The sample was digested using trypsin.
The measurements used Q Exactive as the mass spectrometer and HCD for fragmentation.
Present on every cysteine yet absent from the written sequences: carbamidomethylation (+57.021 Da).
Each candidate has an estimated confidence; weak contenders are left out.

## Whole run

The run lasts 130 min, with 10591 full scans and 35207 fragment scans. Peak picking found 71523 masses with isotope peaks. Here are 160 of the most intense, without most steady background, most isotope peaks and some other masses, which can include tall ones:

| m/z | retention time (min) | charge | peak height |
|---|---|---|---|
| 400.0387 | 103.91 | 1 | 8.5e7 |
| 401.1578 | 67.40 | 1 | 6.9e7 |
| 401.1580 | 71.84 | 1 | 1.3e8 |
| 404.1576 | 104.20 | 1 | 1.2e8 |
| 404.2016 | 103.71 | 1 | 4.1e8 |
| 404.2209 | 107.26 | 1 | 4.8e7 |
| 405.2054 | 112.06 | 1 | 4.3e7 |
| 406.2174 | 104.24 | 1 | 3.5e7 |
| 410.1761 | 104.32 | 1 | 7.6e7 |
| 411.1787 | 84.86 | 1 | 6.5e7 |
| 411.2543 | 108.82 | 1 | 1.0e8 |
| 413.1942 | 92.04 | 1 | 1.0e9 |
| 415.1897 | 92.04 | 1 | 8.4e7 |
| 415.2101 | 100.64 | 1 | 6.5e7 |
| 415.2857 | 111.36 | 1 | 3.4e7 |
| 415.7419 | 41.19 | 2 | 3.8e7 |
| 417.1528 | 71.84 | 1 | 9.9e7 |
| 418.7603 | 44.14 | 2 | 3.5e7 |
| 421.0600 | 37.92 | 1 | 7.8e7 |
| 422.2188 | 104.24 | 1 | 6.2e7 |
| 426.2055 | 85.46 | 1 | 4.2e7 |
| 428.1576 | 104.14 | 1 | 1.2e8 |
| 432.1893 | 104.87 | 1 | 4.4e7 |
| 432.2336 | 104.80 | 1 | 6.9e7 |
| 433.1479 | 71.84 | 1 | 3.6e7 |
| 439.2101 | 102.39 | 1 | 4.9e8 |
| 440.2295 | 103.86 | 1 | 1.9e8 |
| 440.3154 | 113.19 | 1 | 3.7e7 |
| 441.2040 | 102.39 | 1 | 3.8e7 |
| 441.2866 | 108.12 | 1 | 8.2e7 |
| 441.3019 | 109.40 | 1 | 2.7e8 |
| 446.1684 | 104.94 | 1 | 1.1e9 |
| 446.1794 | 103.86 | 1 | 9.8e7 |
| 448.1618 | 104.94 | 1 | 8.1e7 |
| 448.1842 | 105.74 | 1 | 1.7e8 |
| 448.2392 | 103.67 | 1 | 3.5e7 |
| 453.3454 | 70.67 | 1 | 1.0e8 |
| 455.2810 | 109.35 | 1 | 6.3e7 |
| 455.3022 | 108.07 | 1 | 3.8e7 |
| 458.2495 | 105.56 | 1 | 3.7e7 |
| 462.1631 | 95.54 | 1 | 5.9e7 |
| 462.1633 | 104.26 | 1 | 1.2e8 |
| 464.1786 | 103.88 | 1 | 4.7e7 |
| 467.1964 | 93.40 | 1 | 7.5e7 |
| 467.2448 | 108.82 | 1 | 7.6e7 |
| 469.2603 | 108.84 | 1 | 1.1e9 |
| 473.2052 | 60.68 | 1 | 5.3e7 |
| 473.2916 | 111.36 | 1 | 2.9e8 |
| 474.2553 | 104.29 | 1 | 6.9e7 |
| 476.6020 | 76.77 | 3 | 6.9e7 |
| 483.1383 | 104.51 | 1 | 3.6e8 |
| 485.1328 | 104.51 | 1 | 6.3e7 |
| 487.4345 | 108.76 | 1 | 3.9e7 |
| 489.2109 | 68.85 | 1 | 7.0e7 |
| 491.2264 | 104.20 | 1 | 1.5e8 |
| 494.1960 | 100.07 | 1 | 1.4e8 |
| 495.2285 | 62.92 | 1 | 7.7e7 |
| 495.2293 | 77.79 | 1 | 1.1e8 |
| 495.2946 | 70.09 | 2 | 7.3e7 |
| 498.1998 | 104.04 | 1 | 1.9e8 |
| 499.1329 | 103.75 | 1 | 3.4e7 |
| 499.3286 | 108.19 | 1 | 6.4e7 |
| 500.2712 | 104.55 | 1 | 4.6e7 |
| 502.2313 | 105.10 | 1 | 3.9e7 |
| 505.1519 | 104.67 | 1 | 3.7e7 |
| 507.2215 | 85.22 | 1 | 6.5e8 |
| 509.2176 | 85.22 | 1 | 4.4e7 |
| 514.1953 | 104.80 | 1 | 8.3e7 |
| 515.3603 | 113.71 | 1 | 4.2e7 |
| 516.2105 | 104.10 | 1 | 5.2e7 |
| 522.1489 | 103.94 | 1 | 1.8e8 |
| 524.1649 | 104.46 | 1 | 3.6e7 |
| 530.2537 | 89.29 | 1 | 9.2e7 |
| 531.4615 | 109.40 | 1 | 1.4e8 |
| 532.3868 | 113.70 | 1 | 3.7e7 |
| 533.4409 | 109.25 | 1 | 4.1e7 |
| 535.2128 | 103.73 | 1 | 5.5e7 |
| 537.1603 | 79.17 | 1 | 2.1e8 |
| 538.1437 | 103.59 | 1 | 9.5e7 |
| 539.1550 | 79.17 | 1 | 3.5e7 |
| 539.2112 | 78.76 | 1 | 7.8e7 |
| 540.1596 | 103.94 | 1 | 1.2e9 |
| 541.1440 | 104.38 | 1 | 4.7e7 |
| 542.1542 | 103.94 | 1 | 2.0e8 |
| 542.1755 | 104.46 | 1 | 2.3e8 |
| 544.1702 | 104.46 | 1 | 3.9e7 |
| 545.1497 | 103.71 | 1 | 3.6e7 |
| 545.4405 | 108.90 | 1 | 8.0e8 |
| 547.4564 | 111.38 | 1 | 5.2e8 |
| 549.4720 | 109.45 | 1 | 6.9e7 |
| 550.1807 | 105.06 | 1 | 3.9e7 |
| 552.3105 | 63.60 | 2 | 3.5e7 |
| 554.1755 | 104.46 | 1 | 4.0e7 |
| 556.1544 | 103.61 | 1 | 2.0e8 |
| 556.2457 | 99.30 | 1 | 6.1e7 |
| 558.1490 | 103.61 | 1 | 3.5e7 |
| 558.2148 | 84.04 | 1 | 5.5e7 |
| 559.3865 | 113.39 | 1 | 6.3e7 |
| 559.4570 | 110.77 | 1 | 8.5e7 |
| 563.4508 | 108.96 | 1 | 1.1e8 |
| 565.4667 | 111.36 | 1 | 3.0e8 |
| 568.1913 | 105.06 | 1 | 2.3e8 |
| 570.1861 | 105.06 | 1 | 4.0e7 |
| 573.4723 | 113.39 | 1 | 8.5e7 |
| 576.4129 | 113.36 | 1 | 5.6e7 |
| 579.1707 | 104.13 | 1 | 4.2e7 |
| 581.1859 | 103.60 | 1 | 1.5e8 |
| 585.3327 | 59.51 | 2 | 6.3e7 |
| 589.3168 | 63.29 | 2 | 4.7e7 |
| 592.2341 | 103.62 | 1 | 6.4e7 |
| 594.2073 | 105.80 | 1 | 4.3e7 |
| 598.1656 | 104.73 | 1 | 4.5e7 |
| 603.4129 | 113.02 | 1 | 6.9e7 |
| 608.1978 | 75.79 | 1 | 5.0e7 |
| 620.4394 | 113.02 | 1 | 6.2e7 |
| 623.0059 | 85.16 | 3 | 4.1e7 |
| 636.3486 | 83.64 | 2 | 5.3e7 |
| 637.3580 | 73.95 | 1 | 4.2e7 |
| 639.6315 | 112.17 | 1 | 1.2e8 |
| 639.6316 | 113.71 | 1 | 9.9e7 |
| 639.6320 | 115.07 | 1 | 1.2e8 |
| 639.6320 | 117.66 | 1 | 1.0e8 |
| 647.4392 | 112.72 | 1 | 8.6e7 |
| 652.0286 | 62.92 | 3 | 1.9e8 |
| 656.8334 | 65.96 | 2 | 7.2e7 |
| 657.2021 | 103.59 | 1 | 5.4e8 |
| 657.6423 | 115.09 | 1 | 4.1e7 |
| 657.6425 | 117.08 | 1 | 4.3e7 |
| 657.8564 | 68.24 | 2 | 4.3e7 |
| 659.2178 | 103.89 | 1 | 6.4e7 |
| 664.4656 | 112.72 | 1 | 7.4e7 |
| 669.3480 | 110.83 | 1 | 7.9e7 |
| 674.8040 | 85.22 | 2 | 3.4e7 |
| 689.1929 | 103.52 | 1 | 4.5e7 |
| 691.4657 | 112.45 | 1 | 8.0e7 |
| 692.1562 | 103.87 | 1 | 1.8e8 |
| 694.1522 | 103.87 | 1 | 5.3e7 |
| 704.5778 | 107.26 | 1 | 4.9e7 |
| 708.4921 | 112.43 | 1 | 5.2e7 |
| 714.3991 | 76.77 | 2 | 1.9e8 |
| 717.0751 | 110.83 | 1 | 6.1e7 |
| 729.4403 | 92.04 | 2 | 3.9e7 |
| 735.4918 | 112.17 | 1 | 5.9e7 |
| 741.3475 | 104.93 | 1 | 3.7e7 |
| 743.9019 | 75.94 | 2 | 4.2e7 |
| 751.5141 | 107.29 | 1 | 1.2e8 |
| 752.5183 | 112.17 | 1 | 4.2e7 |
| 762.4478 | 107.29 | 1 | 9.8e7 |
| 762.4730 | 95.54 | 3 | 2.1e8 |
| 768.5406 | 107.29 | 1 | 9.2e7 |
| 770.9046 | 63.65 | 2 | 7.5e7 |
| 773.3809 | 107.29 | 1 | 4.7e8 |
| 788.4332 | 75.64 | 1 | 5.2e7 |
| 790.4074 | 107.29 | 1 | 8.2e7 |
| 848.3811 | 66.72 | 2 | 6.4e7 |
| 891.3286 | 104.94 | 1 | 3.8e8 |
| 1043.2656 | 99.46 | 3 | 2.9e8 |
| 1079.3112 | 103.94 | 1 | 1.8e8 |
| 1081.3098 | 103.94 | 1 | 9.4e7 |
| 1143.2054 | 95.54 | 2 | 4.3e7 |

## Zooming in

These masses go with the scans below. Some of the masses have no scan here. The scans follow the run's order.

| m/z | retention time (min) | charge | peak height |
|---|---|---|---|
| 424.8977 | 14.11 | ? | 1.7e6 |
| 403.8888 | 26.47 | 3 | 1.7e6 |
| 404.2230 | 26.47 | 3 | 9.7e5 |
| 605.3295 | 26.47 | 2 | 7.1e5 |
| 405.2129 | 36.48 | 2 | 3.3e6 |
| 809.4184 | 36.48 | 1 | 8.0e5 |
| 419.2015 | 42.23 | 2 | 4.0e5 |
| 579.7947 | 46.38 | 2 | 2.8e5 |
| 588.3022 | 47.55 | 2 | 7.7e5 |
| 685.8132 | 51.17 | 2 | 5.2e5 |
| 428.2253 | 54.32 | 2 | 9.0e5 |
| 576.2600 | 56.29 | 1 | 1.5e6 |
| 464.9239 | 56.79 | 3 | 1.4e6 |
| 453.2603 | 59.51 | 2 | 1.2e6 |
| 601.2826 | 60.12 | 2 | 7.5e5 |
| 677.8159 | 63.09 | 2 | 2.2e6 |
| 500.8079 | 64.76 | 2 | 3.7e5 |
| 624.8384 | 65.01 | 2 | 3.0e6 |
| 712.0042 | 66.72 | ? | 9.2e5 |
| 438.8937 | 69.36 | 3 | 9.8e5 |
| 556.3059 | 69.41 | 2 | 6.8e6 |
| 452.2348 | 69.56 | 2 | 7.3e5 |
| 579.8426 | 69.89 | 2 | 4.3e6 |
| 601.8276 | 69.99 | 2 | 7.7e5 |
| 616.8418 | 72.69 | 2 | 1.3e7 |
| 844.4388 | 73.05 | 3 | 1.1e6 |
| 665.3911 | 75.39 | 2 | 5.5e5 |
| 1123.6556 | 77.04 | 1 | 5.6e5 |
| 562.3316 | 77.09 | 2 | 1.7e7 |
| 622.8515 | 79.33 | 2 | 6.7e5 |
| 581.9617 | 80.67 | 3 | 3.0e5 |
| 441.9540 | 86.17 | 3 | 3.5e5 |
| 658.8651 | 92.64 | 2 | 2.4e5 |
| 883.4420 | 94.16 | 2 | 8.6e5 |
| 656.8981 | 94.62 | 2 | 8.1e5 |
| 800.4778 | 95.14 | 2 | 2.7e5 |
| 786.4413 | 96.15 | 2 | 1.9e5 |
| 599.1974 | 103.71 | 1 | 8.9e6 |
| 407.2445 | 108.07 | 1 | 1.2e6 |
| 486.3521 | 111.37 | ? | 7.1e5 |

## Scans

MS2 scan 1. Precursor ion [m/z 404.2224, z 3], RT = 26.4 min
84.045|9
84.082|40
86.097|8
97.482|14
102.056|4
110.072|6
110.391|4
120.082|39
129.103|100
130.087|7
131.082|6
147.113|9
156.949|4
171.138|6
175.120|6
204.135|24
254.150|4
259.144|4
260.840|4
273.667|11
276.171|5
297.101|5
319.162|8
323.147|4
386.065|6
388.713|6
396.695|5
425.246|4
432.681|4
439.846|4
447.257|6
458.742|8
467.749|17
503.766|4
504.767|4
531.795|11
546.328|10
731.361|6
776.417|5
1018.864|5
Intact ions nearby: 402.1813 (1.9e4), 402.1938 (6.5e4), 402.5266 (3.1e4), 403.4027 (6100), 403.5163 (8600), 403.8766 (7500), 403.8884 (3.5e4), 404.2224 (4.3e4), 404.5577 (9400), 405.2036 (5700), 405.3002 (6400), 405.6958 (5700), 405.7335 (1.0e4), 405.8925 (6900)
Fragment matches: 147.113 y1 +K, 204.135 y2 +G, 319.162 y3 +D, 447.257 y4 +K, 546.328 y5 +V, 273.667 y5(2+), 776.417 y7 +TE, 388.713 y7(2+), 467.749 y9(2+) +GT, 531.795 y10(2+) +K, 276.171 b2 +FK, 503.766 b9(2+), 129.103 y1-H2O, 130.087 y1-NH3, 458.742 y9-H2O(2+), 259.144 b2-NH3, 84.045 E-H2O immonium, 84.082 K-NH3 immonium, 102.056 E immonium, 120.082 F immonium
Match: FKGTTEVKDGK as its M+1 isotope, very strong

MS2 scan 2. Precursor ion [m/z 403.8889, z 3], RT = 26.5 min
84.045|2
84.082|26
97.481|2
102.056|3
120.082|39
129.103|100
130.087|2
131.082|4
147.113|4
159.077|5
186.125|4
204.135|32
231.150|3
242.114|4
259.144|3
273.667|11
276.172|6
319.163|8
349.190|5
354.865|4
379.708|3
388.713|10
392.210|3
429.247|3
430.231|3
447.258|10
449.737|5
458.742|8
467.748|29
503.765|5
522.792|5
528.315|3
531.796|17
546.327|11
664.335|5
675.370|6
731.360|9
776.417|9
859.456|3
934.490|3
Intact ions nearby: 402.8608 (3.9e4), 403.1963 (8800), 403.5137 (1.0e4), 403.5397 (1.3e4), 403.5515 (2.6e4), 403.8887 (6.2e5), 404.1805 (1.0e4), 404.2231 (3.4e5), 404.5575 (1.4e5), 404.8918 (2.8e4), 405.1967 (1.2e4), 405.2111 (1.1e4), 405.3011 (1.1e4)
Fragment matches: 147.113 y1 +K, 204.135 y2 +G, 319.163 y3 +D, 447.258 y4 +K, 546.327 y5 +V, 273.667 y5(2+), 675.370 y6 +E, 776.417 y7 +T, 388.713 y7(2+), 934.490 y9 +GT, 467.748 y9(2+), 531.796 y10(2+) +K, 354.865 y10(3+), 276.172 b2 +FK, 664.335 b6, 503.765 b9(2+) +VKD, 129.103 y1-H2O, 130.087 y1-NH3, 186.125 y2-H2O, 429.247 y4-H2O, 430.231 y4-NH3, 528.315 y5-H2O, 379.708 y7-H2O(2+), 859.456 y8-H2O, 458.742 y9-H2O(2+), 522.792 y10-H2O(2+), 259.144 b2-NH3, 131.082 internal-GT-CO, 159.077 internal-GT, 84.045 E-H2O immonium, 84.082 K-NH3 immonium, 102.056 E immonium, 120.082 F immonium
Match: FKGTTEVKDGK, very strong

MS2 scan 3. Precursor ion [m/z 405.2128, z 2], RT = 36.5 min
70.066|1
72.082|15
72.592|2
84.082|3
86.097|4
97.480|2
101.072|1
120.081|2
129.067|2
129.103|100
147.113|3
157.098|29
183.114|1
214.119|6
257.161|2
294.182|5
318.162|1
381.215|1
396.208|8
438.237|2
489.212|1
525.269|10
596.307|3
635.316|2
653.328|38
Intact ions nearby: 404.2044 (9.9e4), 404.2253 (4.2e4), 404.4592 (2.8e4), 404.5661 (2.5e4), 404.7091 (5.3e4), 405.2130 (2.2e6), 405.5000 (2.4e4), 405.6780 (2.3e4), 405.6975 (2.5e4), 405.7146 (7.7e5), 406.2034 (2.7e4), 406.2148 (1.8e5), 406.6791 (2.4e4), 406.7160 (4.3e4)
Fragment matches: 147.113 y1 +K, 294.182 y2 +F, 381.215 y3 +S, 438.237 y4 +G, 525.269 y5 +S, 596.307 y6 +A, 653.328 y7 +G, 157.098 b2 +GV, 214.119 b3 +G, 635.316 y7-H2O, 318.162 y7-H2O(2+), 129.103 a2, 396.208 parent-H2O(2+), 101.072 internal-GA-CO, 129.067 internal-GA, 72.082 V immonium, 84.082 K-NH3 immonium, 120.081 F immonium
Match: GVGASGSFK, very strong

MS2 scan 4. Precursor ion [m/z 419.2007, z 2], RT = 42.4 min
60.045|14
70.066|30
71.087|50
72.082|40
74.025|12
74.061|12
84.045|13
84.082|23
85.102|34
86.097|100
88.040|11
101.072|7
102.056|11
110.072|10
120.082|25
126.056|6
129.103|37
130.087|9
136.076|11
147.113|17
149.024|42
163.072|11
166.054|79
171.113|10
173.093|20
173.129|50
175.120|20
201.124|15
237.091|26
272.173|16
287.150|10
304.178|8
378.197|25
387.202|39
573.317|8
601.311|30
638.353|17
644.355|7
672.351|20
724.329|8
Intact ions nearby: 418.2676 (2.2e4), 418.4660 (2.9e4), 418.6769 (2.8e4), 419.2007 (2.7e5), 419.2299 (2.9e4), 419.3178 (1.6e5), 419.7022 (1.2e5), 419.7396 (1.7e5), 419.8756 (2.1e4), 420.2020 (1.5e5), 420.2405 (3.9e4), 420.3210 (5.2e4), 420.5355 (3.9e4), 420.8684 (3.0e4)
Fragment matches: 166.054 y1 +M[Oxidation], 237.091 y2 +A, 304.178 b2 +FR, 601.311 b5 +APE, 672.351 b6 +A, 173.093 y2-CH4SO, 287.150 b2-NH3, 573.317 a5, 644.355 a6, 387.202 parent-CH4SO(2+), 70.066 P immonium, 84.045 E-H2O immonium, 102.056 E immonium, 120.082 F immonium
Match: FRAPEAM[Oxidation], strong

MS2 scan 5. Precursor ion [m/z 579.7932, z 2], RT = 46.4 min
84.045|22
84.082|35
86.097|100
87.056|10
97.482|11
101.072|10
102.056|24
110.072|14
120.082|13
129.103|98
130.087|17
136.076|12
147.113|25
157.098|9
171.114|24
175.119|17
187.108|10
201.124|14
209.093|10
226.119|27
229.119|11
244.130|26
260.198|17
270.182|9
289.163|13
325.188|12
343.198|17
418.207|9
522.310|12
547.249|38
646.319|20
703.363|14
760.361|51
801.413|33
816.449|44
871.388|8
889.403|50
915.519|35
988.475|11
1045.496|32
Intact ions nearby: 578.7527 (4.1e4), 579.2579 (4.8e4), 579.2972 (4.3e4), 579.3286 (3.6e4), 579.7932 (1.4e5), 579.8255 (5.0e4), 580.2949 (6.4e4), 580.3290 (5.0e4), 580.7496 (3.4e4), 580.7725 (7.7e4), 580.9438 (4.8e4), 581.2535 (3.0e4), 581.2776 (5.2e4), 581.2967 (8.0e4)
Fragment matches: 175.119 y1 +R, 289.163 y2 +N, 418.207 y3 +E, 547.249 y4 +E, 646.319 y5 +V, 760.361 y6 +N, 889.403 y7 +E, 988.475 y8 +V, 1045.496 y9 +G, 171.114 b2 +IG, 270.182 b3 +V, 871.388 y7-H2O, 84.045 E-H2O immonium, 86.097 L/I immonium, 87.056 N immonium, 102.056 E immonium
Match: IGVENVEENR, very strong

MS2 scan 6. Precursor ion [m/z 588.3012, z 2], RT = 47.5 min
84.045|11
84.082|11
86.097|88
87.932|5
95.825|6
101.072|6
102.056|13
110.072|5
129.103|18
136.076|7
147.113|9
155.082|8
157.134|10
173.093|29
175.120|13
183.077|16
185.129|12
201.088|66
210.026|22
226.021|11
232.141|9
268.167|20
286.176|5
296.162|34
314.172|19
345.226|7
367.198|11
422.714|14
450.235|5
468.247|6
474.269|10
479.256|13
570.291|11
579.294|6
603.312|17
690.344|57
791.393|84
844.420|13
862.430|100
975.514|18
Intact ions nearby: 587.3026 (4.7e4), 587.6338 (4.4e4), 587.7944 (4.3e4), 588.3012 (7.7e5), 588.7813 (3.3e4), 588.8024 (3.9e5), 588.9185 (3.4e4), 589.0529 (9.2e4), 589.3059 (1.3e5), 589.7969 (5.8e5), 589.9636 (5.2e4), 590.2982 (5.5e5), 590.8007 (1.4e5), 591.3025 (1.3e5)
Fragment matches: 175.120 y1 +R, 232.141 y2 +G, 345.226 y3 +L, 474.269 y4 +E, 603.312 y5 +E, 690.344 y6 +S, 791.393 y7 +T, 862.430 y8 +A, 975.514 y9 +I, 201.088 b2 +EA, 314.172 b3 +I, 844.420 y8-H2O, 422.714 y8-H2O(2+), 479.256 y9-H2O(2+), 183.077 b2-H2O, 296.162 b3-H2O, 367.198 b4-H2O, 468.247 b5-H2O, 102.056 a1, 173.093 a2, 286.176 a3, 579.294 parent-H2O(2+), 157.134 internal-AI-CO, 185.129 internal-AI, 84.045 E-H2O immonium, 86.097 L/I immonium
Match: EAIATSEELGR, very strong

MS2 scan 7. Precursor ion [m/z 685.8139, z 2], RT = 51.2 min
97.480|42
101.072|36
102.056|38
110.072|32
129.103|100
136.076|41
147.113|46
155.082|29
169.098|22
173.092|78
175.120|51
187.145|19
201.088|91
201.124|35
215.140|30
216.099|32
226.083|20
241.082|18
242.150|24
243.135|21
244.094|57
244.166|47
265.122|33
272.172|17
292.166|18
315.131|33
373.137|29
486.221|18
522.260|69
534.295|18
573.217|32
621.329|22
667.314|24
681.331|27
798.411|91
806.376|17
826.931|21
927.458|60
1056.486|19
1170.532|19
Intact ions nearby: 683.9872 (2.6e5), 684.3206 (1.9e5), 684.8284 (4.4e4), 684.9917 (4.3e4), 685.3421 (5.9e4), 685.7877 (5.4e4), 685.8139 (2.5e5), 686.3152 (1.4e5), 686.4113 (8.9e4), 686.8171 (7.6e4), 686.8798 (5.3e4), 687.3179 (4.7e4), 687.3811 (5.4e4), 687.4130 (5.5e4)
Fragment matches: 265.122 y2 +M[Oxidation]V, 522.260 y4 +KE, 798.411 y6 +IY, 927.458 y7 +E, 1056.486 y8 +E, 1170.532 y9 +N, 201.088 b2 +AE, 315.131 b3 +N, 573.217 b5 +EE, 201.124 y2-CH4SO, 621.329 y5-CH4SO, 667.314 y5-H2O, 173.092 a2, 373.137 internal-ENE, 486.221 internal-NEEI, 534.295 internal-EIYK, 102.056 E immonium, 136.076 Y immonium
Match: AENEEIYKEM[Oxidation]V, very strong

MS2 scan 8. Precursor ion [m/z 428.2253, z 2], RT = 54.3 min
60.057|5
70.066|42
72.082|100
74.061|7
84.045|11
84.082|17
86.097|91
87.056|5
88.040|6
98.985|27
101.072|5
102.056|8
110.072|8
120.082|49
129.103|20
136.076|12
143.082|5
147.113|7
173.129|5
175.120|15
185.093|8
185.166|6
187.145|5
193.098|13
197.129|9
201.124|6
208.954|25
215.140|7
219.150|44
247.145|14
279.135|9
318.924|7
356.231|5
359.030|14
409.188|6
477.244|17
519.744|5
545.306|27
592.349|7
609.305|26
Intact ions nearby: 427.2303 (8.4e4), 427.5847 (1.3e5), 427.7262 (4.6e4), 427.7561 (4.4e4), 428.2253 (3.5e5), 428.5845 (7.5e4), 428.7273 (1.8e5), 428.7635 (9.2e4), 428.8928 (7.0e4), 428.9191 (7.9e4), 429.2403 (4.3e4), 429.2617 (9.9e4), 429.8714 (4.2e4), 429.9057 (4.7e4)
Fragment matches: no assignments
Match: not identified

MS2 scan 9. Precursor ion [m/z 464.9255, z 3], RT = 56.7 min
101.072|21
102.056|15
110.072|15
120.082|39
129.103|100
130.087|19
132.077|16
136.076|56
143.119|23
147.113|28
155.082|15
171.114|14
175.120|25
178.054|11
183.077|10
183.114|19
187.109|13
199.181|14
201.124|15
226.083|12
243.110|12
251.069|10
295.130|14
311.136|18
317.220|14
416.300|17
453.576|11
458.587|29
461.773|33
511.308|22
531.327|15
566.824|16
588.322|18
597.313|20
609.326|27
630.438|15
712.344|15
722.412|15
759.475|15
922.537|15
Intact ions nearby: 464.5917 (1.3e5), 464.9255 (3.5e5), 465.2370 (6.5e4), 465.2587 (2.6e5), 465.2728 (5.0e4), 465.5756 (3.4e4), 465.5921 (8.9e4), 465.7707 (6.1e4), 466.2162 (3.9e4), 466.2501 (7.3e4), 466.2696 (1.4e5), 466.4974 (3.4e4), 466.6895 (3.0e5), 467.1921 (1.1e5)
Fragment matches: 147.113 y1 +K, 317.220 y3 +GL, 609.326 y5 +YE, 722.412 y6 +L, 129.103 y1-H2O, 130.087 y1-NH3, 588.322 y10-NH3(2+), 183.077 b2-NH3, 311.136 b3-NH3, 101.072 a1, 458.587 parent-H2O(3+), 102.056 E immonium, 136.076 Y immonium
Match: QAQVDKLYEGLK as its M+1 isotope, strong

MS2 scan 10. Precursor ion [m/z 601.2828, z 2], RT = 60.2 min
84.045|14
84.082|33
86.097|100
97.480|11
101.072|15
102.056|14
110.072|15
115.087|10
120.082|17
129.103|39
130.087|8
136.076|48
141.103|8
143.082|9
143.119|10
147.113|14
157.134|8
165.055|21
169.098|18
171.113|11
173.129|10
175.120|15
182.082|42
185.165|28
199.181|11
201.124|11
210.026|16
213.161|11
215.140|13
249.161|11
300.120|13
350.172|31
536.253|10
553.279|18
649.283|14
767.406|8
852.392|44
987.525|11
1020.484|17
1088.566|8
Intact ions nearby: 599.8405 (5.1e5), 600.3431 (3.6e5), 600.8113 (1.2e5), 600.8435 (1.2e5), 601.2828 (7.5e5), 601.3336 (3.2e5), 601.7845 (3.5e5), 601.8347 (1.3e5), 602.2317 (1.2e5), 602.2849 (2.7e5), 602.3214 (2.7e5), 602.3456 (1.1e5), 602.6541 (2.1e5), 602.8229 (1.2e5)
Fragment matches: 182.082 y1 +Y, 350.172 y3 +PA, 649.283 y6 +PSD, 553.279 b4, 852.392 b7 +PSD, 1020.484 b9 +PA, 536.253 b4-NH3, 300.120 internal-PSD, 84.082 K-NH3 immonium, 120.082 F immonium, 136.076 Y immonium
Match: KNYFPSDPAY, weak

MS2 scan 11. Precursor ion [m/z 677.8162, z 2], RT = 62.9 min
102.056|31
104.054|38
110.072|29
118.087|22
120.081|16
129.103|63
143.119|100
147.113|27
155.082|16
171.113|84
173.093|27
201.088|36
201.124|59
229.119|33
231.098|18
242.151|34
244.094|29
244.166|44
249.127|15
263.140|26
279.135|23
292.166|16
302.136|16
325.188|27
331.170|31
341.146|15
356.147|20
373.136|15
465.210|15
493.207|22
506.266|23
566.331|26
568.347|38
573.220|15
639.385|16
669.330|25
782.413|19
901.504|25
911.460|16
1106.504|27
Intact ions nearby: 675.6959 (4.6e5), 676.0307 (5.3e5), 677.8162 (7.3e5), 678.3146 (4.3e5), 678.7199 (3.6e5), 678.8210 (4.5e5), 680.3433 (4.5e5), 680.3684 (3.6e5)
Relative to scan 7, the neutral mass is about 16.00 Da lighter. Shared peaks include that scan's b2 and b5. Shifted by that mass: that scan's y2 to 249.127, y4 to 506.266, y6 to 782.413, y7 to 911.460.
Fragment matches: 118.087 y1 +V, 249.127 y2 +M, 506.266 y4 +KE, 669.330 y5 +Y, 782.413 y6 +I, 911.460 y7 +E, 201.088 b2 +AE, 573.220 b5 +NEE, 1106.504 b9, 173.093 a2, 373.136 internal-ENE, 102.056 E immonium, 104.054 M immonium
Match: AENEEIYKEMV, very strong

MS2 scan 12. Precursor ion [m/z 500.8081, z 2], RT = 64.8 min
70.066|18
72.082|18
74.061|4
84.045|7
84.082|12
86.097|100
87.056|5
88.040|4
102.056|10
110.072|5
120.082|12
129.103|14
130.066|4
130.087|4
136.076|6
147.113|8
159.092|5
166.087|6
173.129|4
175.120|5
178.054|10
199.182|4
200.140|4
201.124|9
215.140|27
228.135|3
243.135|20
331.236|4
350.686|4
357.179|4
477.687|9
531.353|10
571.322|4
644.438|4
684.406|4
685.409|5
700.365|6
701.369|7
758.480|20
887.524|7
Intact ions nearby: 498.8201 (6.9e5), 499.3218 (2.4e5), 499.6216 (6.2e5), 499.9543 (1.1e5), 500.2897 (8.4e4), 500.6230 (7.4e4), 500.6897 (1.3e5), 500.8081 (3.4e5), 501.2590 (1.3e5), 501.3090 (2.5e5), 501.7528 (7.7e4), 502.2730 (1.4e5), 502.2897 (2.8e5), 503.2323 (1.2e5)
Fragment matches: 147.113 y1 +K, 331.236 y3 +AL, 531.353 y5 +SI, 644.438 y6 +I, 758.480 y7 +N, 887.524 y8 +E, 243.135 b2 +IE, 357.179 b3 +N, 129.103 y1-H2O, 130.087 y1-NH3, 215.140 a2, 173.129 internal-IS-CO, 200.140 internal-NI-CO, 201.124 internal-IS, 228.135 internal-NI, 84.045 E-H2O immonium, 84.082 K-NH3 immonium, 86.097 L/I immonium, 87.056 N immonium, 102.056 E immonium
Match: IENISIALK, very strong

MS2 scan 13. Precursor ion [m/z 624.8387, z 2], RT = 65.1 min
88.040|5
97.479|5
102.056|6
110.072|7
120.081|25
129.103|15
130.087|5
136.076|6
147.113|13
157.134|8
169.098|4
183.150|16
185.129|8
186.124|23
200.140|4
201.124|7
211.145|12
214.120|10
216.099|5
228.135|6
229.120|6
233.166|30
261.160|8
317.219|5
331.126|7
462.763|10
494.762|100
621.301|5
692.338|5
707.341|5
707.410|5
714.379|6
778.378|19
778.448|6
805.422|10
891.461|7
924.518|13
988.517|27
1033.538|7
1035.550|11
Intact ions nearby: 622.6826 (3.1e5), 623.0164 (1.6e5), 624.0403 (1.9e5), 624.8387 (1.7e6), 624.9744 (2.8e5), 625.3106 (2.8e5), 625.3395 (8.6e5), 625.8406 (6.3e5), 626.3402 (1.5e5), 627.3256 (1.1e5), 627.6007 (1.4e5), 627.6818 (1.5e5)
Fragment matches: 147.113 y1 +K, 317.219 y3 +AV, 707.341 y6 +M[Oxidation]QD, 778.378 y7 +A, 891.461 y8 +L, 988.517 y9 +P, 494.762 y9(2+), 261.160 b2 +FL, 129.103 y1-H2O, 130.087 y1-NH3, 714.379 y7-CH4SO, 924.518 y9-CH4SO, 462.763 y9-CH4SO(2+), 233.166 a2, 157.134 internal-LA-CO, 183.150 internal-LP-CO, 185.129 internal-LA, 211.145 internal-LP, 88.040 D immonium, 120.081 F immonium
Match: FLPLAM[Oxidation]QDAVK, very strong

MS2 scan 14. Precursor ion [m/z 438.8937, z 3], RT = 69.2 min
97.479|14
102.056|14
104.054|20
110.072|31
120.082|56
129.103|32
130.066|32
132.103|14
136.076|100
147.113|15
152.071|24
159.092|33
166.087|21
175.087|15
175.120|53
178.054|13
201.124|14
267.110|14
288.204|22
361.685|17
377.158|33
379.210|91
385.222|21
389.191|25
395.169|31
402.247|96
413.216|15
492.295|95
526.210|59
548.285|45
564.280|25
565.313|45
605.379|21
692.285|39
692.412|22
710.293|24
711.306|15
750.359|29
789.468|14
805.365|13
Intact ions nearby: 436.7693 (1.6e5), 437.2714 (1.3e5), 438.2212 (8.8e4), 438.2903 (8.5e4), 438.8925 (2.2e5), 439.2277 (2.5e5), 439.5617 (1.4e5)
Fragment matches: 175.120 y1 +R, 379.210 y3 +GF, 492.295 y4 +L, 605.379 y5 +I, 692.412 y6 +S, 789.468 y7 +P, 267.110 b2 +HE, 395.169 b3 +Q, 526.210 b4 +M, 710.293 b6 +PS, 377.158 b3-H2O, 692.285 b6-H2O, 805.365 b7-H2O, 201.124 internal-SI, 102.056 E immonium, 104.054 M immonium, 110.072 H immonium, 120.082 F immonium
Match: HEQMPSILGFR, very strong

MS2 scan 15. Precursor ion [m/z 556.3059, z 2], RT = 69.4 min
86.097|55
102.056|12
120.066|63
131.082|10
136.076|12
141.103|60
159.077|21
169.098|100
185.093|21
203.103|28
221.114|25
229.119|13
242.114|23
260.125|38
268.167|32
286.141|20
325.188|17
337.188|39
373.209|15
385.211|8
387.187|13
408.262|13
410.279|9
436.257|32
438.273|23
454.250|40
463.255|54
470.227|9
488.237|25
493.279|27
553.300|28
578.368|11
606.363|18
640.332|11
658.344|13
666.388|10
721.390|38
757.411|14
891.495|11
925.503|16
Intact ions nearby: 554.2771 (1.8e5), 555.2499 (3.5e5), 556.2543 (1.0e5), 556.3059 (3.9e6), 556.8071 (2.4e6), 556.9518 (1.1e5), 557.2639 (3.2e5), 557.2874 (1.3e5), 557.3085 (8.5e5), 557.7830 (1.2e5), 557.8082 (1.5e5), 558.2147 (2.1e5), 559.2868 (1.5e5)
Fragment matches: 120.066 y1 +T, 221.114 y2 +T, 169.098 b2 +PA, 337.188 b4 +PA, 436.257 b5 +V, 493.279 b6 +G, 606.363 b7 +I, 721.390 b8 +D, 891.495 b10 +LG, 102.056 y1-H2O, 203.103 y2-H2O, 260.125 y3-H2O, 373.209 y4-H2O, 488.237 y5-H2O, 658.344 y7-H2O, 757.411 y8-H2O, 925.503 y10-H2O, 141.103 a2, 408.262 a5, 578.368 a7, 131.082 internal-GT-CO, 159.077 internal-GT, 229.119 internal-ID, 268.167 internal-PAV, 286.141 internal-GID, 325.188 internal-PAVG, 385.211 internal-VGID, 387.187 internal-DLGT, 438.273 internal-PAVGI, 553.300 internal-PAVGID, 86.097 L/I immonium
Match: PAPAVGIDLGTT, very strong

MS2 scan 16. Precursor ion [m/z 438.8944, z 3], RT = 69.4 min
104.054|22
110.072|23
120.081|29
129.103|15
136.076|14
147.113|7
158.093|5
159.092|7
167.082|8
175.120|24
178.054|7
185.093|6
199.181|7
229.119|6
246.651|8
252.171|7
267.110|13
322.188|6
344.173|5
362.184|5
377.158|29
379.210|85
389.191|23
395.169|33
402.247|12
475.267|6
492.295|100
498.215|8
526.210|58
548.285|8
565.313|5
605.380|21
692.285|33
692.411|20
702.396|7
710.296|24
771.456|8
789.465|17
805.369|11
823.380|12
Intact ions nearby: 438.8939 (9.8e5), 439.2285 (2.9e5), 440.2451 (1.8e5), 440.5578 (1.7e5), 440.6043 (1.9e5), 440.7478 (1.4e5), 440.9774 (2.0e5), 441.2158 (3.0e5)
Same precursor as scan 14 and at about the same time. The peaks in common include that scan's b4, b6, y1, y3, y4, y5, y6 and y7.
Fragment matches: 175.120 y1 +R, 322.188 y2 +F, 379.210 y3 +G, 492.295 y4 +L, 246.651 y4(2+), 605.380 y5 +I, 692.411 y6 +S, 789.465 y7 +P, 267.110 b2 +HE, 395.169 b3 +Q, 526.210 b4 +M, 710.296 b6 +PS, 823.380 b7 +I, 158.093 y1-NH3, 362.184 y3-NH3, 475.267 y4-NH3, 771.456 y7-H2O, 377.158 b3-H2O, 692.285 b6-H2O, 805.369 b7-H2O, 498.215 a4, 167.082 internal-PS-H2O, 185.093 internal-PS, 104.054 M immonium, 110.072 H immonium, 120.081 F immonium
Match: HEQMPSILGFR, very strong

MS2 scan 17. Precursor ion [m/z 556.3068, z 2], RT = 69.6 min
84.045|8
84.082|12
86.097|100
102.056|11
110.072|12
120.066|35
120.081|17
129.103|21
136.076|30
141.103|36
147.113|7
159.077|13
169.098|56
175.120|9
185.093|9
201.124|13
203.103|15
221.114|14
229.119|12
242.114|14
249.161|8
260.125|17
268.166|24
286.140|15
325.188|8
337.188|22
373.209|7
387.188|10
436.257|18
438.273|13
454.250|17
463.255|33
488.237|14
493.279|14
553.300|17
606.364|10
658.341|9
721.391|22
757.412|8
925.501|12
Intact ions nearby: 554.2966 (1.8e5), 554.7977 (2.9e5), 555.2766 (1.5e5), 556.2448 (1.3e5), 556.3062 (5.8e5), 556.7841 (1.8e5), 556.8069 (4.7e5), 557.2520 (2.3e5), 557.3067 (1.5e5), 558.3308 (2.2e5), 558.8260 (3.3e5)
Same precursor as scan 15 and at about the same time. Shared peaks include that scan's b2, b4, b5, b6, b7, b8, y1 and y2.
Fragment matches: 120.066 y1 +T, 221.114 y2 +T, 169.098 b2 +PA, 337.188 b4 +PA, 436.257 b5 +V, 493.279 b6 +G, 606.364 b7 +I, 721.391 b8 +D, 102.056 y1-H2O, 203.103 y2-H2O, 260.125 y3-H2O, 373.209 y4-H2O, 488.237 y5-H2O, 658.341 y7-H2O, 757.412 y8-H2O, 925.501 y10-H2O, 141.103 a2, 159.077 internal-GT, 201.124 internal-ID-CO, 229.119 internal-ID, 268.166 internal-PAV, 286.140 internal-GID, 325.188 internal-PAVG, 387.188 internal-DLGT, 438.273 internal-PAVGI, 553.300 internal-PAVGID, 86.097 L/I immonium
Match: PAPAVGIDLGTT, very strong

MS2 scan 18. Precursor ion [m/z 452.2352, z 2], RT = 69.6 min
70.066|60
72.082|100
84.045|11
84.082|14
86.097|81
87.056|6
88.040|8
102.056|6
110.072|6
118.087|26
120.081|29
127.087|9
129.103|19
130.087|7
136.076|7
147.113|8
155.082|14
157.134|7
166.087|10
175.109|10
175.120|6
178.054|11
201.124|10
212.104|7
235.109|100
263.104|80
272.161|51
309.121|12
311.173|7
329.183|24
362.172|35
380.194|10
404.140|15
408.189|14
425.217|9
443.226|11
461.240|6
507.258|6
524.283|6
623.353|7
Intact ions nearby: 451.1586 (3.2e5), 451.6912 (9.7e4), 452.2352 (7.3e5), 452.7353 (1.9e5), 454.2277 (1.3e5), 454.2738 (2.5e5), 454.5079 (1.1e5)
Fragment matches: 118.087 y1 +V, 175.109 y2 +G, 272.161 y3 +P, 329.183 y4 +G, 443.226 y5 +N, 263.104 b2 +DF, 362.172 b3 +V, 461.240 b4 +V, 311.173 y4-H2O, 88.040 a1, 235.109 a2, 127.087 internal-GP-CO, 155.082 internal-GP, 212.104 internal-GPG, 70.066 P immonium, 72.082 V immonium, 87.056 N immonium, 120.081 F immonium
Match: DFVVNGPGV, very strong

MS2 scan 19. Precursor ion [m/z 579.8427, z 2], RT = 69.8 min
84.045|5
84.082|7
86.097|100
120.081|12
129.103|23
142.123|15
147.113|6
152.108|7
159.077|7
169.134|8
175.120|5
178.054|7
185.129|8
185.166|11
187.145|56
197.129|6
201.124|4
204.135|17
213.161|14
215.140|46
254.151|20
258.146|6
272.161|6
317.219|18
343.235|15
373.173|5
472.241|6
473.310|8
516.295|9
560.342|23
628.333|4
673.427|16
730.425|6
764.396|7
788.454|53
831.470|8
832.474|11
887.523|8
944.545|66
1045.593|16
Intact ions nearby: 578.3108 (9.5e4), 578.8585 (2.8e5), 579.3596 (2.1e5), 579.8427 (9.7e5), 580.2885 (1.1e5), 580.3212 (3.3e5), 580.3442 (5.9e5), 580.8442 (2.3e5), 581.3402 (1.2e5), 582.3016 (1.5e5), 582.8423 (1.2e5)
Fragment matches: 147.113 y1 +K, 204.135 y2 +G, 317.219 y3 +L, 473.310 y5 +GV, 560.342 y6 +S, 673.427 y7 +L, 788.454 y8 +D, 887.523 y9 +V, 944.545 y10 +G, 1045.593 y11 +T, 215.140 b2 +LT, 272.161 b3 +G, 129.103 y1-H2O, 197.129 b2-H2O, 254.151 b3-H2O, 187.145 a2, 159.077 internal-TG, 185.166 internal-VL-CO, 201.124 internal-LS, 213.161 internal-VL, 258.146 internal-TGV, 373.173 internal-TGVD, 84.082 K-NH3 immonium, 86.097 L/I immonium
Match: LTGVDLSGVLGK, very strong

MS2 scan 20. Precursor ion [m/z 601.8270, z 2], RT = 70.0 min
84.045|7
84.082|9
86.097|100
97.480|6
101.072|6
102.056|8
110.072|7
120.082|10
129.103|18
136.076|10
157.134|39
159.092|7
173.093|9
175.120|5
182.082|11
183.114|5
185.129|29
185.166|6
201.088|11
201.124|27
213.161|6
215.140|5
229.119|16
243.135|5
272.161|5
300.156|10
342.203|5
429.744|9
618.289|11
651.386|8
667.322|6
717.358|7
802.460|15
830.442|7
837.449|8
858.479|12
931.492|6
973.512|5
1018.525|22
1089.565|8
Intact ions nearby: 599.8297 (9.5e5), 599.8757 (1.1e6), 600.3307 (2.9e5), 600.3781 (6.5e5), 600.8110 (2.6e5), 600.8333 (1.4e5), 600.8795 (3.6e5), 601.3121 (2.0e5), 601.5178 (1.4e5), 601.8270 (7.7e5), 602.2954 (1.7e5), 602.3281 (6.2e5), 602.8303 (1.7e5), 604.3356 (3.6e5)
Fragment matches: 182.082 y1 +Y, 618.289 y5, 717.358 y6 +V, 830.442 y7 +L, 931.492 y8 +T, 1018.525 y9 +S, 1089.565 y10 +A, 185.129 b2 +LA, 272.161 b3 +S, 157.134 a2, 185.166 internal-LV-CO, 213.161 internal-LV, 215.140 internal-TL, 300.156 internal-LGE, 84.045 E-H2O immonium, 86.097 L/I immonium, 102.056 E immonium, 110.072 H immonium, 136.076 Y immonium
Match: LASTLVHLGEY, very strong

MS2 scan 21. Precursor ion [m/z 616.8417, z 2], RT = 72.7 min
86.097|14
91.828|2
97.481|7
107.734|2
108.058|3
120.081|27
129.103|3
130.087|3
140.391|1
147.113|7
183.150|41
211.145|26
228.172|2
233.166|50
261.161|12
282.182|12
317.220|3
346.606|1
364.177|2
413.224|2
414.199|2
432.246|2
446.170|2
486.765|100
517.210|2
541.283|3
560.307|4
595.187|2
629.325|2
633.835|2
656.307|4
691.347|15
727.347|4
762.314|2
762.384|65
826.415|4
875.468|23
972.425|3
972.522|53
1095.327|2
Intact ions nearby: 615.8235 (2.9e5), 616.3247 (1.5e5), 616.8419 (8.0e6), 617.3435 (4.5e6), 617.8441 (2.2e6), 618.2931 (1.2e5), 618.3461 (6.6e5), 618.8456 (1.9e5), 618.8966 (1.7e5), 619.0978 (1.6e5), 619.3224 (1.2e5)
Relative to scan 13, the neutral mass is about 15.99 Da lighter. Recurring here: scan 13's b2, y1 and y3. Shifted by that mass, divided by the ion's charge: that scan's y6 to 691.347, y7 to 762.384, y8 to 875.468, y9 to 972.522, y9(2+) to 486.765.
Fragment matches: 147.113 y1 +K, 317.220 y3 +AV, 432.246 y4 +D, 560.307 y5 +Q, 691.347 y6 +M, 762.384 y7 +A, 875.468 y8 +L, 972.522 y9 +P, 486.765 y9(2+), 261.161 b2 +FL, 129.103 y1-H2O, 130.087 y1-NH3, 228.172 y2-H2O, 233.166 a2, 183.150 internal-LP-CO, 211.145 internal-LP, 282.182 internal-PLA, 413.224 internal-PLAM, 414.199 internal-QDAV, 446.170 internal-AMQD, 541.283 internal-PLAMQ, 656.307 internal-PLAMQD, 86.097 L/I immonium, 120.081 F immonium
Match: FLPLAMQDAVK, very strong

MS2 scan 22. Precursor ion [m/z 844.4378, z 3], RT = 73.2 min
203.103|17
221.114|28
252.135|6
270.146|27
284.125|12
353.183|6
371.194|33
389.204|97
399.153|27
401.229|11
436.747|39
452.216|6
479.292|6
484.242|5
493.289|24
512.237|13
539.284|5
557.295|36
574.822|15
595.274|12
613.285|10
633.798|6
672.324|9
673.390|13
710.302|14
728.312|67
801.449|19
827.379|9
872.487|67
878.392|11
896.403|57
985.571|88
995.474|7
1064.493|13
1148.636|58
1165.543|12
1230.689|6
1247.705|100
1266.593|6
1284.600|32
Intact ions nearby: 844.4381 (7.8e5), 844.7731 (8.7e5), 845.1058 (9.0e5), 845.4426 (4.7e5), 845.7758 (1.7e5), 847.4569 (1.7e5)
Fragment matches: 221.114 y2 +TT, 389.204 y4 +PA, 557.295 y6 +PA, 672.324 y7 +D, 1284.600 y13, 673.390 b7, 801.449 b8 +Q, 401.229 b8(2+), 872.487 b9 +A, 436.747 b9(2+), 985.571 b10 +I, 493.289 b10(2+), 1148.636 b11 +Y, 574.822 b11(2+), 1247.705 b12 +V, 203.103 y2-H2O, 371.194 y4-H2O, 539.284 y6-H2O, 1266.593 y13-H2O, 252.135 internal-PAT-H2O, 270.146 internal-PAT, 284.125 internal-PAD, 399.153 internal-PADD, 512.237 internal-PADDL, 613.285 internal-PADDLT
Match: KGSITSVQAIYVPADDLTDPAPATT, strong

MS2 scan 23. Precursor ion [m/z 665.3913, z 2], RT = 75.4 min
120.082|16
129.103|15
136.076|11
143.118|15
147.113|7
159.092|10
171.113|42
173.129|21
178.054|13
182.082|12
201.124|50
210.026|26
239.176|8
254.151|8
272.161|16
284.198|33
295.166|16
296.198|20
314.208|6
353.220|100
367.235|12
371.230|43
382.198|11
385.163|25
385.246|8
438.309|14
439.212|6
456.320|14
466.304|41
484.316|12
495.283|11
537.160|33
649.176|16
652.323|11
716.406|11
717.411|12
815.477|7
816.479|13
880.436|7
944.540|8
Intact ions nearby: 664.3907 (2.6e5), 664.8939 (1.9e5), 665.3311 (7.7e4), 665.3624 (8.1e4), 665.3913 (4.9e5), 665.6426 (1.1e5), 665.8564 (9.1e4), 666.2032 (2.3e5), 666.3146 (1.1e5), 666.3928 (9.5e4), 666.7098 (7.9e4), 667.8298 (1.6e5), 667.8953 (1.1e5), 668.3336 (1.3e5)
Fragment matches: 716.406 y7, 815.477 y8 +V, 201.124 b2 +SI, 272.161 b3 +A, 385.246 b4 +L, 254.151 b3-H2O, 367.235 b4-H2O, 173.129 a2, 717.411 y7 isotope, 816.479 y8 isotope
Match: SIALQVAASLAQR as its M+2 isotope, moderate

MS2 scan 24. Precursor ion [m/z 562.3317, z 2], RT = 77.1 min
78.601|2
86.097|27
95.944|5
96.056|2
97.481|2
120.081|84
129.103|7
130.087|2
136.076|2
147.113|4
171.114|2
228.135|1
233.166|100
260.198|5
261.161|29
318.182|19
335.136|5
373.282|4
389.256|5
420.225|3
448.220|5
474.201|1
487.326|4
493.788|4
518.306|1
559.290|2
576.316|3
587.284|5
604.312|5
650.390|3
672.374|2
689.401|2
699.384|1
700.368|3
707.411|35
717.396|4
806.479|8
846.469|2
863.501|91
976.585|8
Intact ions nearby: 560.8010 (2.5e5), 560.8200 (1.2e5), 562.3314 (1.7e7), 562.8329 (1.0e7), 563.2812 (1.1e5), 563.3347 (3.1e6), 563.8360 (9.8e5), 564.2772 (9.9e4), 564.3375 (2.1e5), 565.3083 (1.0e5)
Fragment matches: 147.113 y1 +K, 260.198 y2 +L, 373.282 y3 +I, 487.326 y4 +N, 650.390 y5 +Y, 707.411 y6 +G, 806.479 y7 +V, 863.501 y8 +G, 976.585 y9 +L, 261.161 b2 +FL, 318.182 b3 +G, 129.103 y1-H2O, 130.087 y1-NH3, 846.469 y8-NH3, 233.166 a2, 171.114 internal-LG, 228.135 internal-NI, 335.136 internal-GYN, 448.220 internal-GYNI, 86.097 L/I immonium, 120.081 F immonium, 136.076 Y immonium
Match: FLGVGYNILK, very strong

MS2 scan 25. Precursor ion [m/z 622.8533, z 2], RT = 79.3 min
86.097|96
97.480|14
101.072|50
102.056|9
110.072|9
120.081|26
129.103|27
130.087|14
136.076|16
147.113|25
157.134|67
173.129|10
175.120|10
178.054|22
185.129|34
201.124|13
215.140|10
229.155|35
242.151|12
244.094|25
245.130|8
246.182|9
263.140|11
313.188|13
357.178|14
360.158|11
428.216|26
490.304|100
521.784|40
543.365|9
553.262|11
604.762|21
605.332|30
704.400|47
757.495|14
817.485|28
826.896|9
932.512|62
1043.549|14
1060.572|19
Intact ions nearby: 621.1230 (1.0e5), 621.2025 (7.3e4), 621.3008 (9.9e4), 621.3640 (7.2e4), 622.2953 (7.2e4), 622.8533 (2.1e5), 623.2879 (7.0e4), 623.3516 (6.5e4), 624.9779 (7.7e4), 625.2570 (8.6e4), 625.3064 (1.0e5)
Fragment matches: 147.113 y1 +K, 246.182 y2 +V, 490.304 y4 +PF, 605.332 y5 +D, 704.400 y6 +V, 817.485 y7 +I, 932.512 y8 +D, 1060.572 y9 +Q, 185.129 b2 +AL, 313.188 b3 +Q, 428.216 b4 +D, 129.103 y1-H2O, 130.087 y1-NH3, 229.155 y2-NH3, 1043.549 y9-NH3, 521.784 y9-H2O(2+), 157.134 a2, 242.151 internal-LQ, 244.094 internal-QD, 245.130 internal-PF, 357.178 internal-LQD, 360.158 internal-DPF, 86.097 L/I immonium, 101.072 Q immonium, 120.081 F immonium
Match: ALQDIVDPFVK, very strong

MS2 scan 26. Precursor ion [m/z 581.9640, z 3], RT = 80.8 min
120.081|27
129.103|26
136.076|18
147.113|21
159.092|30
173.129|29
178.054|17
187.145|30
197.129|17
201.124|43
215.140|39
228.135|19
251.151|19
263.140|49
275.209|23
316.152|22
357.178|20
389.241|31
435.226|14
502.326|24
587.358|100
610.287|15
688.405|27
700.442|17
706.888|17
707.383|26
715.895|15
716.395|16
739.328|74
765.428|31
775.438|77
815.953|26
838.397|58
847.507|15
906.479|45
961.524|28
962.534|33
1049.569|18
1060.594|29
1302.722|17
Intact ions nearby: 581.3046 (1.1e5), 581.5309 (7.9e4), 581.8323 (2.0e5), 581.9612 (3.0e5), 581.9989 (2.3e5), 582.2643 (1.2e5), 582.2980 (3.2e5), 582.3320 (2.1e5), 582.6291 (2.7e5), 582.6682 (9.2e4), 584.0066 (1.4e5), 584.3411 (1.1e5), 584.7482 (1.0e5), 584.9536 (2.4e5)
Fragment matches: 147.113 y1 +K, 389.241 y3 +LE, 502.326 y4 +I, 688.405 y5 +W, 775.438 y6 +S, 906.479 y7 +M, 251.151 b2 +LH, 610.287 b5 +ETE, 739.328 b6 +E, 838.397 b7 +V, 129.103 y1-H2O, 159.092 W immonium
Match: LHETEEVMSWILEK, very strong

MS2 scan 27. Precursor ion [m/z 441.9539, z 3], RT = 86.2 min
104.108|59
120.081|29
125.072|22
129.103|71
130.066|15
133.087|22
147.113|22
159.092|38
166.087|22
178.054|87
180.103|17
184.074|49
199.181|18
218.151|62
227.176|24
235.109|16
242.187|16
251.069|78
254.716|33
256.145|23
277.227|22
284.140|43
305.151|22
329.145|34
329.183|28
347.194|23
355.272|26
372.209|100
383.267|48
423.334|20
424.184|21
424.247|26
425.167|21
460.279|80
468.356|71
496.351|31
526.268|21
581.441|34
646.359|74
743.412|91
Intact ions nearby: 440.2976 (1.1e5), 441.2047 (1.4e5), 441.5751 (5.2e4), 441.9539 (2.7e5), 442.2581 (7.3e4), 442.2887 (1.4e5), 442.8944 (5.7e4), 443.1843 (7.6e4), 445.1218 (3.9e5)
Fragment matches: 147.113 y1 +K, 218.151 y2 +A, 347.194 y3 +E, 460.279 y4 +L, 646.359 y5 +W, 743.412 y6 +P, 372.209 y6(2+), 242.187 b2 +LK, 355.272 b3 +L, 468.356 b4 +L, 581.441 b5 +L, 129.103 y1-H2O, 329.183 y3-H2O, 199.181 internal-LL-CO, 227.176 internal-LL, 256.145 internal-PW-CO, 284.140 internal-PW, 526.268 internal-PWLE, 159.092 W immonium
Match: LKLLLPWLEAK, very strong

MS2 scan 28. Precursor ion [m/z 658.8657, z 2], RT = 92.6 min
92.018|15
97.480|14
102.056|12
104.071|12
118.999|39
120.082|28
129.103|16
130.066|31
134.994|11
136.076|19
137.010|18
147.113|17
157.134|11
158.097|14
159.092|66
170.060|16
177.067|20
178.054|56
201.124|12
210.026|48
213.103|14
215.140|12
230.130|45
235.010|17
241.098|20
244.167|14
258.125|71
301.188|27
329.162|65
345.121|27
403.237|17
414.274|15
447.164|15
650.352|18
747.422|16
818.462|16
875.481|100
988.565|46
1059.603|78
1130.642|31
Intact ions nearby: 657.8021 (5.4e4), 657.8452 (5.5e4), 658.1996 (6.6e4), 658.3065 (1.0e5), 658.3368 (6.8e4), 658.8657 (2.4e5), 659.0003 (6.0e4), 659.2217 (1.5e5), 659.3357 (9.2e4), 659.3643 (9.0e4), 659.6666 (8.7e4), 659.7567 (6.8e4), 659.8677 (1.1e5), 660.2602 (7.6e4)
Fragment matches: 147.113 y1 +K, 244.167 y2 +P, 301.188 y3 +G, 414.274 y4 +L, 747.422 y6 +WF, 818.462 y7 +A, 875.481 y8 +G, 988.565 y9 +L, 1059.603 y10 +A, 1130.642 y11 +A, 258.125 b2 +WA, 329.162 b3 +A, 129.103 y1-H2O, 230.130 a2, 650.352 parent-NH3(2+), 120.082 F immonium, 159.092 W immonium
Match: WAALGAWFLGPK, very strong

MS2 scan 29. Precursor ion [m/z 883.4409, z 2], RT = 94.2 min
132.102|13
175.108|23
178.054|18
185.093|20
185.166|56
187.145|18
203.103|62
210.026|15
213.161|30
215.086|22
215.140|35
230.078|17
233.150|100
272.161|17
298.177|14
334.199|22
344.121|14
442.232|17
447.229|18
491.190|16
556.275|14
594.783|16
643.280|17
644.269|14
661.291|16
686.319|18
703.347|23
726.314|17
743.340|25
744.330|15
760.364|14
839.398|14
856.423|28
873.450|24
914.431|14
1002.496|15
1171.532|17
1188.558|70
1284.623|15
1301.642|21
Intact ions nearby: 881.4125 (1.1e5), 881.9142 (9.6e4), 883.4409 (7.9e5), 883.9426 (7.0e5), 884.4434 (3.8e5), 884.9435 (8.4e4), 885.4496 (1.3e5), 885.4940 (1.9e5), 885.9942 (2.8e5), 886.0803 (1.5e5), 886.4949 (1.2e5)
Fragment matches: 132.102 y1 +I, 233.150 y2 +T, 334.199 y3 +T, 213.161 b2 +VI, 442.232 b4 +ND, 556.275 b5 +N, 703.347 b6 +F, 760.364 b7 +G, 873.450 b8 +I, 1002.496 b9 +E, 1188.558 b11 +EG, 1301.642 b12 +L, 215.140 y2-H2O, 447.229 y4-H2O, 686.319 b6-NH3, 743.340 b7-NH3, 856.423 b8-NH3, 1171.532 b11-NH3, 1284.623 b12-NH3, 185.166 a2, 175.108 internal-TT-CO, 185.093 internal-TT-H2O, 203.103 internal-TT, 230.078 internal-ND, 344.121 internal-NDN, 491.190 internal-NDNF
Match: VINDNFGIEEGLMTTI, very strong

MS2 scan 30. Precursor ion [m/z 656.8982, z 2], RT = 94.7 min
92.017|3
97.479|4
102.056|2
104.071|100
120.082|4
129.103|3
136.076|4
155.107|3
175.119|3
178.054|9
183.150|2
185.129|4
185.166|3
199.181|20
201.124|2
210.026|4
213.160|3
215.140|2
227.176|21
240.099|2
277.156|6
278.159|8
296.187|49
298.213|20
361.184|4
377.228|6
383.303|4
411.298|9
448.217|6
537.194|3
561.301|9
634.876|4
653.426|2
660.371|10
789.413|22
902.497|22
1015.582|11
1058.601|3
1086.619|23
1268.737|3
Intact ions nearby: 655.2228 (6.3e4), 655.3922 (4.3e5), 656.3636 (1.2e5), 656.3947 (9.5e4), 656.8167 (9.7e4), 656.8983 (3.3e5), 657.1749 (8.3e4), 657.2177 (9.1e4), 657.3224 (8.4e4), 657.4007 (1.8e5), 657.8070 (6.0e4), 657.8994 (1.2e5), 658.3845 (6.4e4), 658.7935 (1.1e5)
Fragment matches: 175.119 y1 +R, 361.184 y3 +GE, 448.217 y4 +S, 561.301 y5 +L, 660.371 y6 +V, 789.413 y7 +E, 902.497 y8 +L, 1015.582 y9 +L, 1086.619 y10 +A, 227.176 b2 +LI, 298.213 b3 +A, 411.298 b4 +L, 653.426 b6 +LE, 199.181 a2, 383.303 a4, 185.129 internal-IA, 185.166 internal-VL-CO, 201.124 internal-LS, 213.160 internal-VL, 102.056 E immonium
Match: LIALLEVLSGER, very strong

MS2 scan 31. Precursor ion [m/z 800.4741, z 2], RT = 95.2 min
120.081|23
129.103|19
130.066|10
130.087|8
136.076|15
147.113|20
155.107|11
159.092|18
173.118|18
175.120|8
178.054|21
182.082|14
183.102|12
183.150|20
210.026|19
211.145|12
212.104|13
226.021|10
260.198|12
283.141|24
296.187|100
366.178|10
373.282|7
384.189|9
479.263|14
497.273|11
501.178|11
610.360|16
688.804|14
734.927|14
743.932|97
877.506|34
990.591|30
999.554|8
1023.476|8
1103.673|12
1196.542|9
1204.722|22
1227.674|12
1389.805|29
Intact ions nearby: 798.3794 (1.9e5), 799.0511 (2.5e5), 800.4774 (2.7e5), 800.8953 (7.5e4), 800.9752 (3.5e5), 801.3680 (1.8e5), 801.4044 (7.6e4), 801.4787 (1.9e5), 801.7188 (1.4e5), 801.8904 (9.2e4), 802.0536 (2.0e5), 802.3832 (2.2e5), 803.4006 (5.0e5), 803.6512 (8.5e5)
Fragment matches: 147.113 y1 +K, 260.198 y2 +L, 373.282 y3 +L, 877.506 y7, 990.591 y8 +I, 1103.673 y9 +L, 1204.722 y10 +T, 1389.805 y13 +GGA, 743.932 y14(2+) +P, 211.145 b2 +IP, 497.273 b6, 610.360 b7 +L, 999.554 b10 +IFE, 1227.674 b12 +VE, 129.103 y1-H2O, 130.087 y1-NH3, 734.927 y14-H2O(2+), 479.263 b6-H2O, 183.150 a2, 212.104 internal-PGG, 283.141 internal-PGGA, 384.189 internal-PGGAT, 120.081 F immonium
Match: IPGGATLIFEVELLK, very strong

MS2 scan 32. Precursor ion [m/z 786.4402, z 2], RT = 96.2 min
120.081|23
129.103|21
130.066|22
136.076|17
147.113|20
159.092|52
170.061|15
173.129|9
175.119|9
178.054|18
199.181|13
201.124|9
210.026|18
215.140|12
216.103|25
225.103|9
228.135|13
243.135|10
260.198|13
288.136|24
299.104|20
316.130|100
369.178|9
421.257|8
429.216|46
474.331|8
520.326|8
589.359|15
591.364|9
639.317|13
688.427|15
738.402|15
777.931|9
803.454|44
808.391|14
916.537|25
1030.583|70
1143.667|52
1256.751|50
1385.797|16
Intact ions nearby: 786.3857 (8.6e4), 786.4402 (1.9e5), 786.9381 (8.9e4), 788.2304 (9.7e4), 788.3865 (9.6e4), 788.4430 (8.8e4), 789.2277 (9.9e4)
Fragment matches: 147.113 y1 +K, 260.198 y2 +L, 474.331 y4 +TI, 589.359 y5 +D, 688.427 y6 +V, 803.454 y7 +D, 916.537 y8 +L, 1030.583 y9 +N, 1143.667 y10 +L, 1256.751 y11 +L, 1385.797 y12 +E, 316.130 b2 +WE, 429.216 b3 +L, 129.103 y1-H2O, 639.317 b5-NH3, 288.136 a2, 777.931 parent-NH3(2+), 215.140 internal-TI, 228.135 internal-LN, 243.135 internal-EL, 159.092 W immonium
Match: WELLNLDVDTILK, very strong

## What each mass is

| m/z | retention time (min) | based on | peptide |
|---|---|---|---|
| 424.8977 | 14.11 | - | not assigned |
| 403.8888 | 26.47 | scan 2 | FKGTTEVKDGK |
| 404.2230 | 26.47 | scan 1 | FKGTTEVKDGK as its M+1 isotope |
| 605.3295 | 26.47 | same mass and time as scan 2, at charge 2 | FKGTTEVKDGK |
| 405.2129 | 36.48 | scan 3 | GVGASGSFK |
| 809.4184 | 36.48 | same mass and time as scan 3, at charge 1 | GVGASGSFK |
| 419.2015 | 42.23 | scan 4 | FRAPEAM[Oxidation] |
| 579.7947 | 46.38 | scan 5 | IGVENVEENR |
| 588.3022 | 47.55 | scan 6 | EAIATSEELGR |
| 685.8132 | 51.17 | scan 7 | AENEEIYKEM[Oxidation]V |
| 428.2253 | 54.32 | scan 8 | not assigned |
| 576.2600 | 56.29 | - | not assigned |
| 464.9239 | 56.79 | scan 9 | QAQVDKLYEGLK as its M+1 isotope |
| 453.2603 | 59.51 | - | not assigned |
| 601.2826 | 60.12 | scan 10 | KNYFPSDPAY (uncertain) |
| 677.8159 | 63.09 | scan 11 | AENEEIYKEMV |
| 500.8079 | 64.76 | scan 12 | IENISIALK |
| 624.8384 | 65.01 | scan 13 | FLPLAM[Oxidation]QDAVK |
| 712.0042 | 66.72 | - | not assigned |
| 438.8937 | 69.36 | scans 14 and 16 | HEQMPSILGFR |
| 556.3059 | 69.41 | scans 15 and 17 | PAPAVGIDLGTT |
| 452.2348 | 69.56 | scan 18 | DFVVNGPGV |
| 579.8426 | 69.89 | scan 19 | LTGVDLSGVLGK |
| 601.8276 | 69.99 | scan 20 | LASTLVHLGEY |
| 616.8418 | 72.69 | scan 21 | FLPLAMQDAVK |
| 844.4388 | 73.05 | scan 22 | KGSITSVQAIYVPADDLTDPAPATT |
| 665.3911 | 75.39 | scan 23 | SIALQVAASLAQR as its M+2 isotope (uncertain) |
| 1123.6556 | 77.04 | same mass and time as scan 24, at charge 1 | FLGVGYNILK |
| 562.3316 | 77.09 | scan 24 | FLGVGYNILK |
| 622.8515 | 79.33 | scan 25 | ALQDIVDPFVK |
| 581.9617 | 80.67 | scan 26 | LHETEEVMSWILEK |
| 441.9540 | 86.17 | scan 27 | LKLLLPWLEAK |
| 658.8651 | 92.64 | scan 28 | WAALGAWFLGPK |
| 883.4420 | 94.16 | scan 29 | VINDNFGIEEGLMTTI |
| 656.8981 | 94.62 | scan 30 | LIALLEVLSGER |
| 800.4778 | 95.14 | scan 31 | IPGGATLIFEVELLK |
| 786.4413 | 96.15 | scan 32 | WELLNLDVDTILK |
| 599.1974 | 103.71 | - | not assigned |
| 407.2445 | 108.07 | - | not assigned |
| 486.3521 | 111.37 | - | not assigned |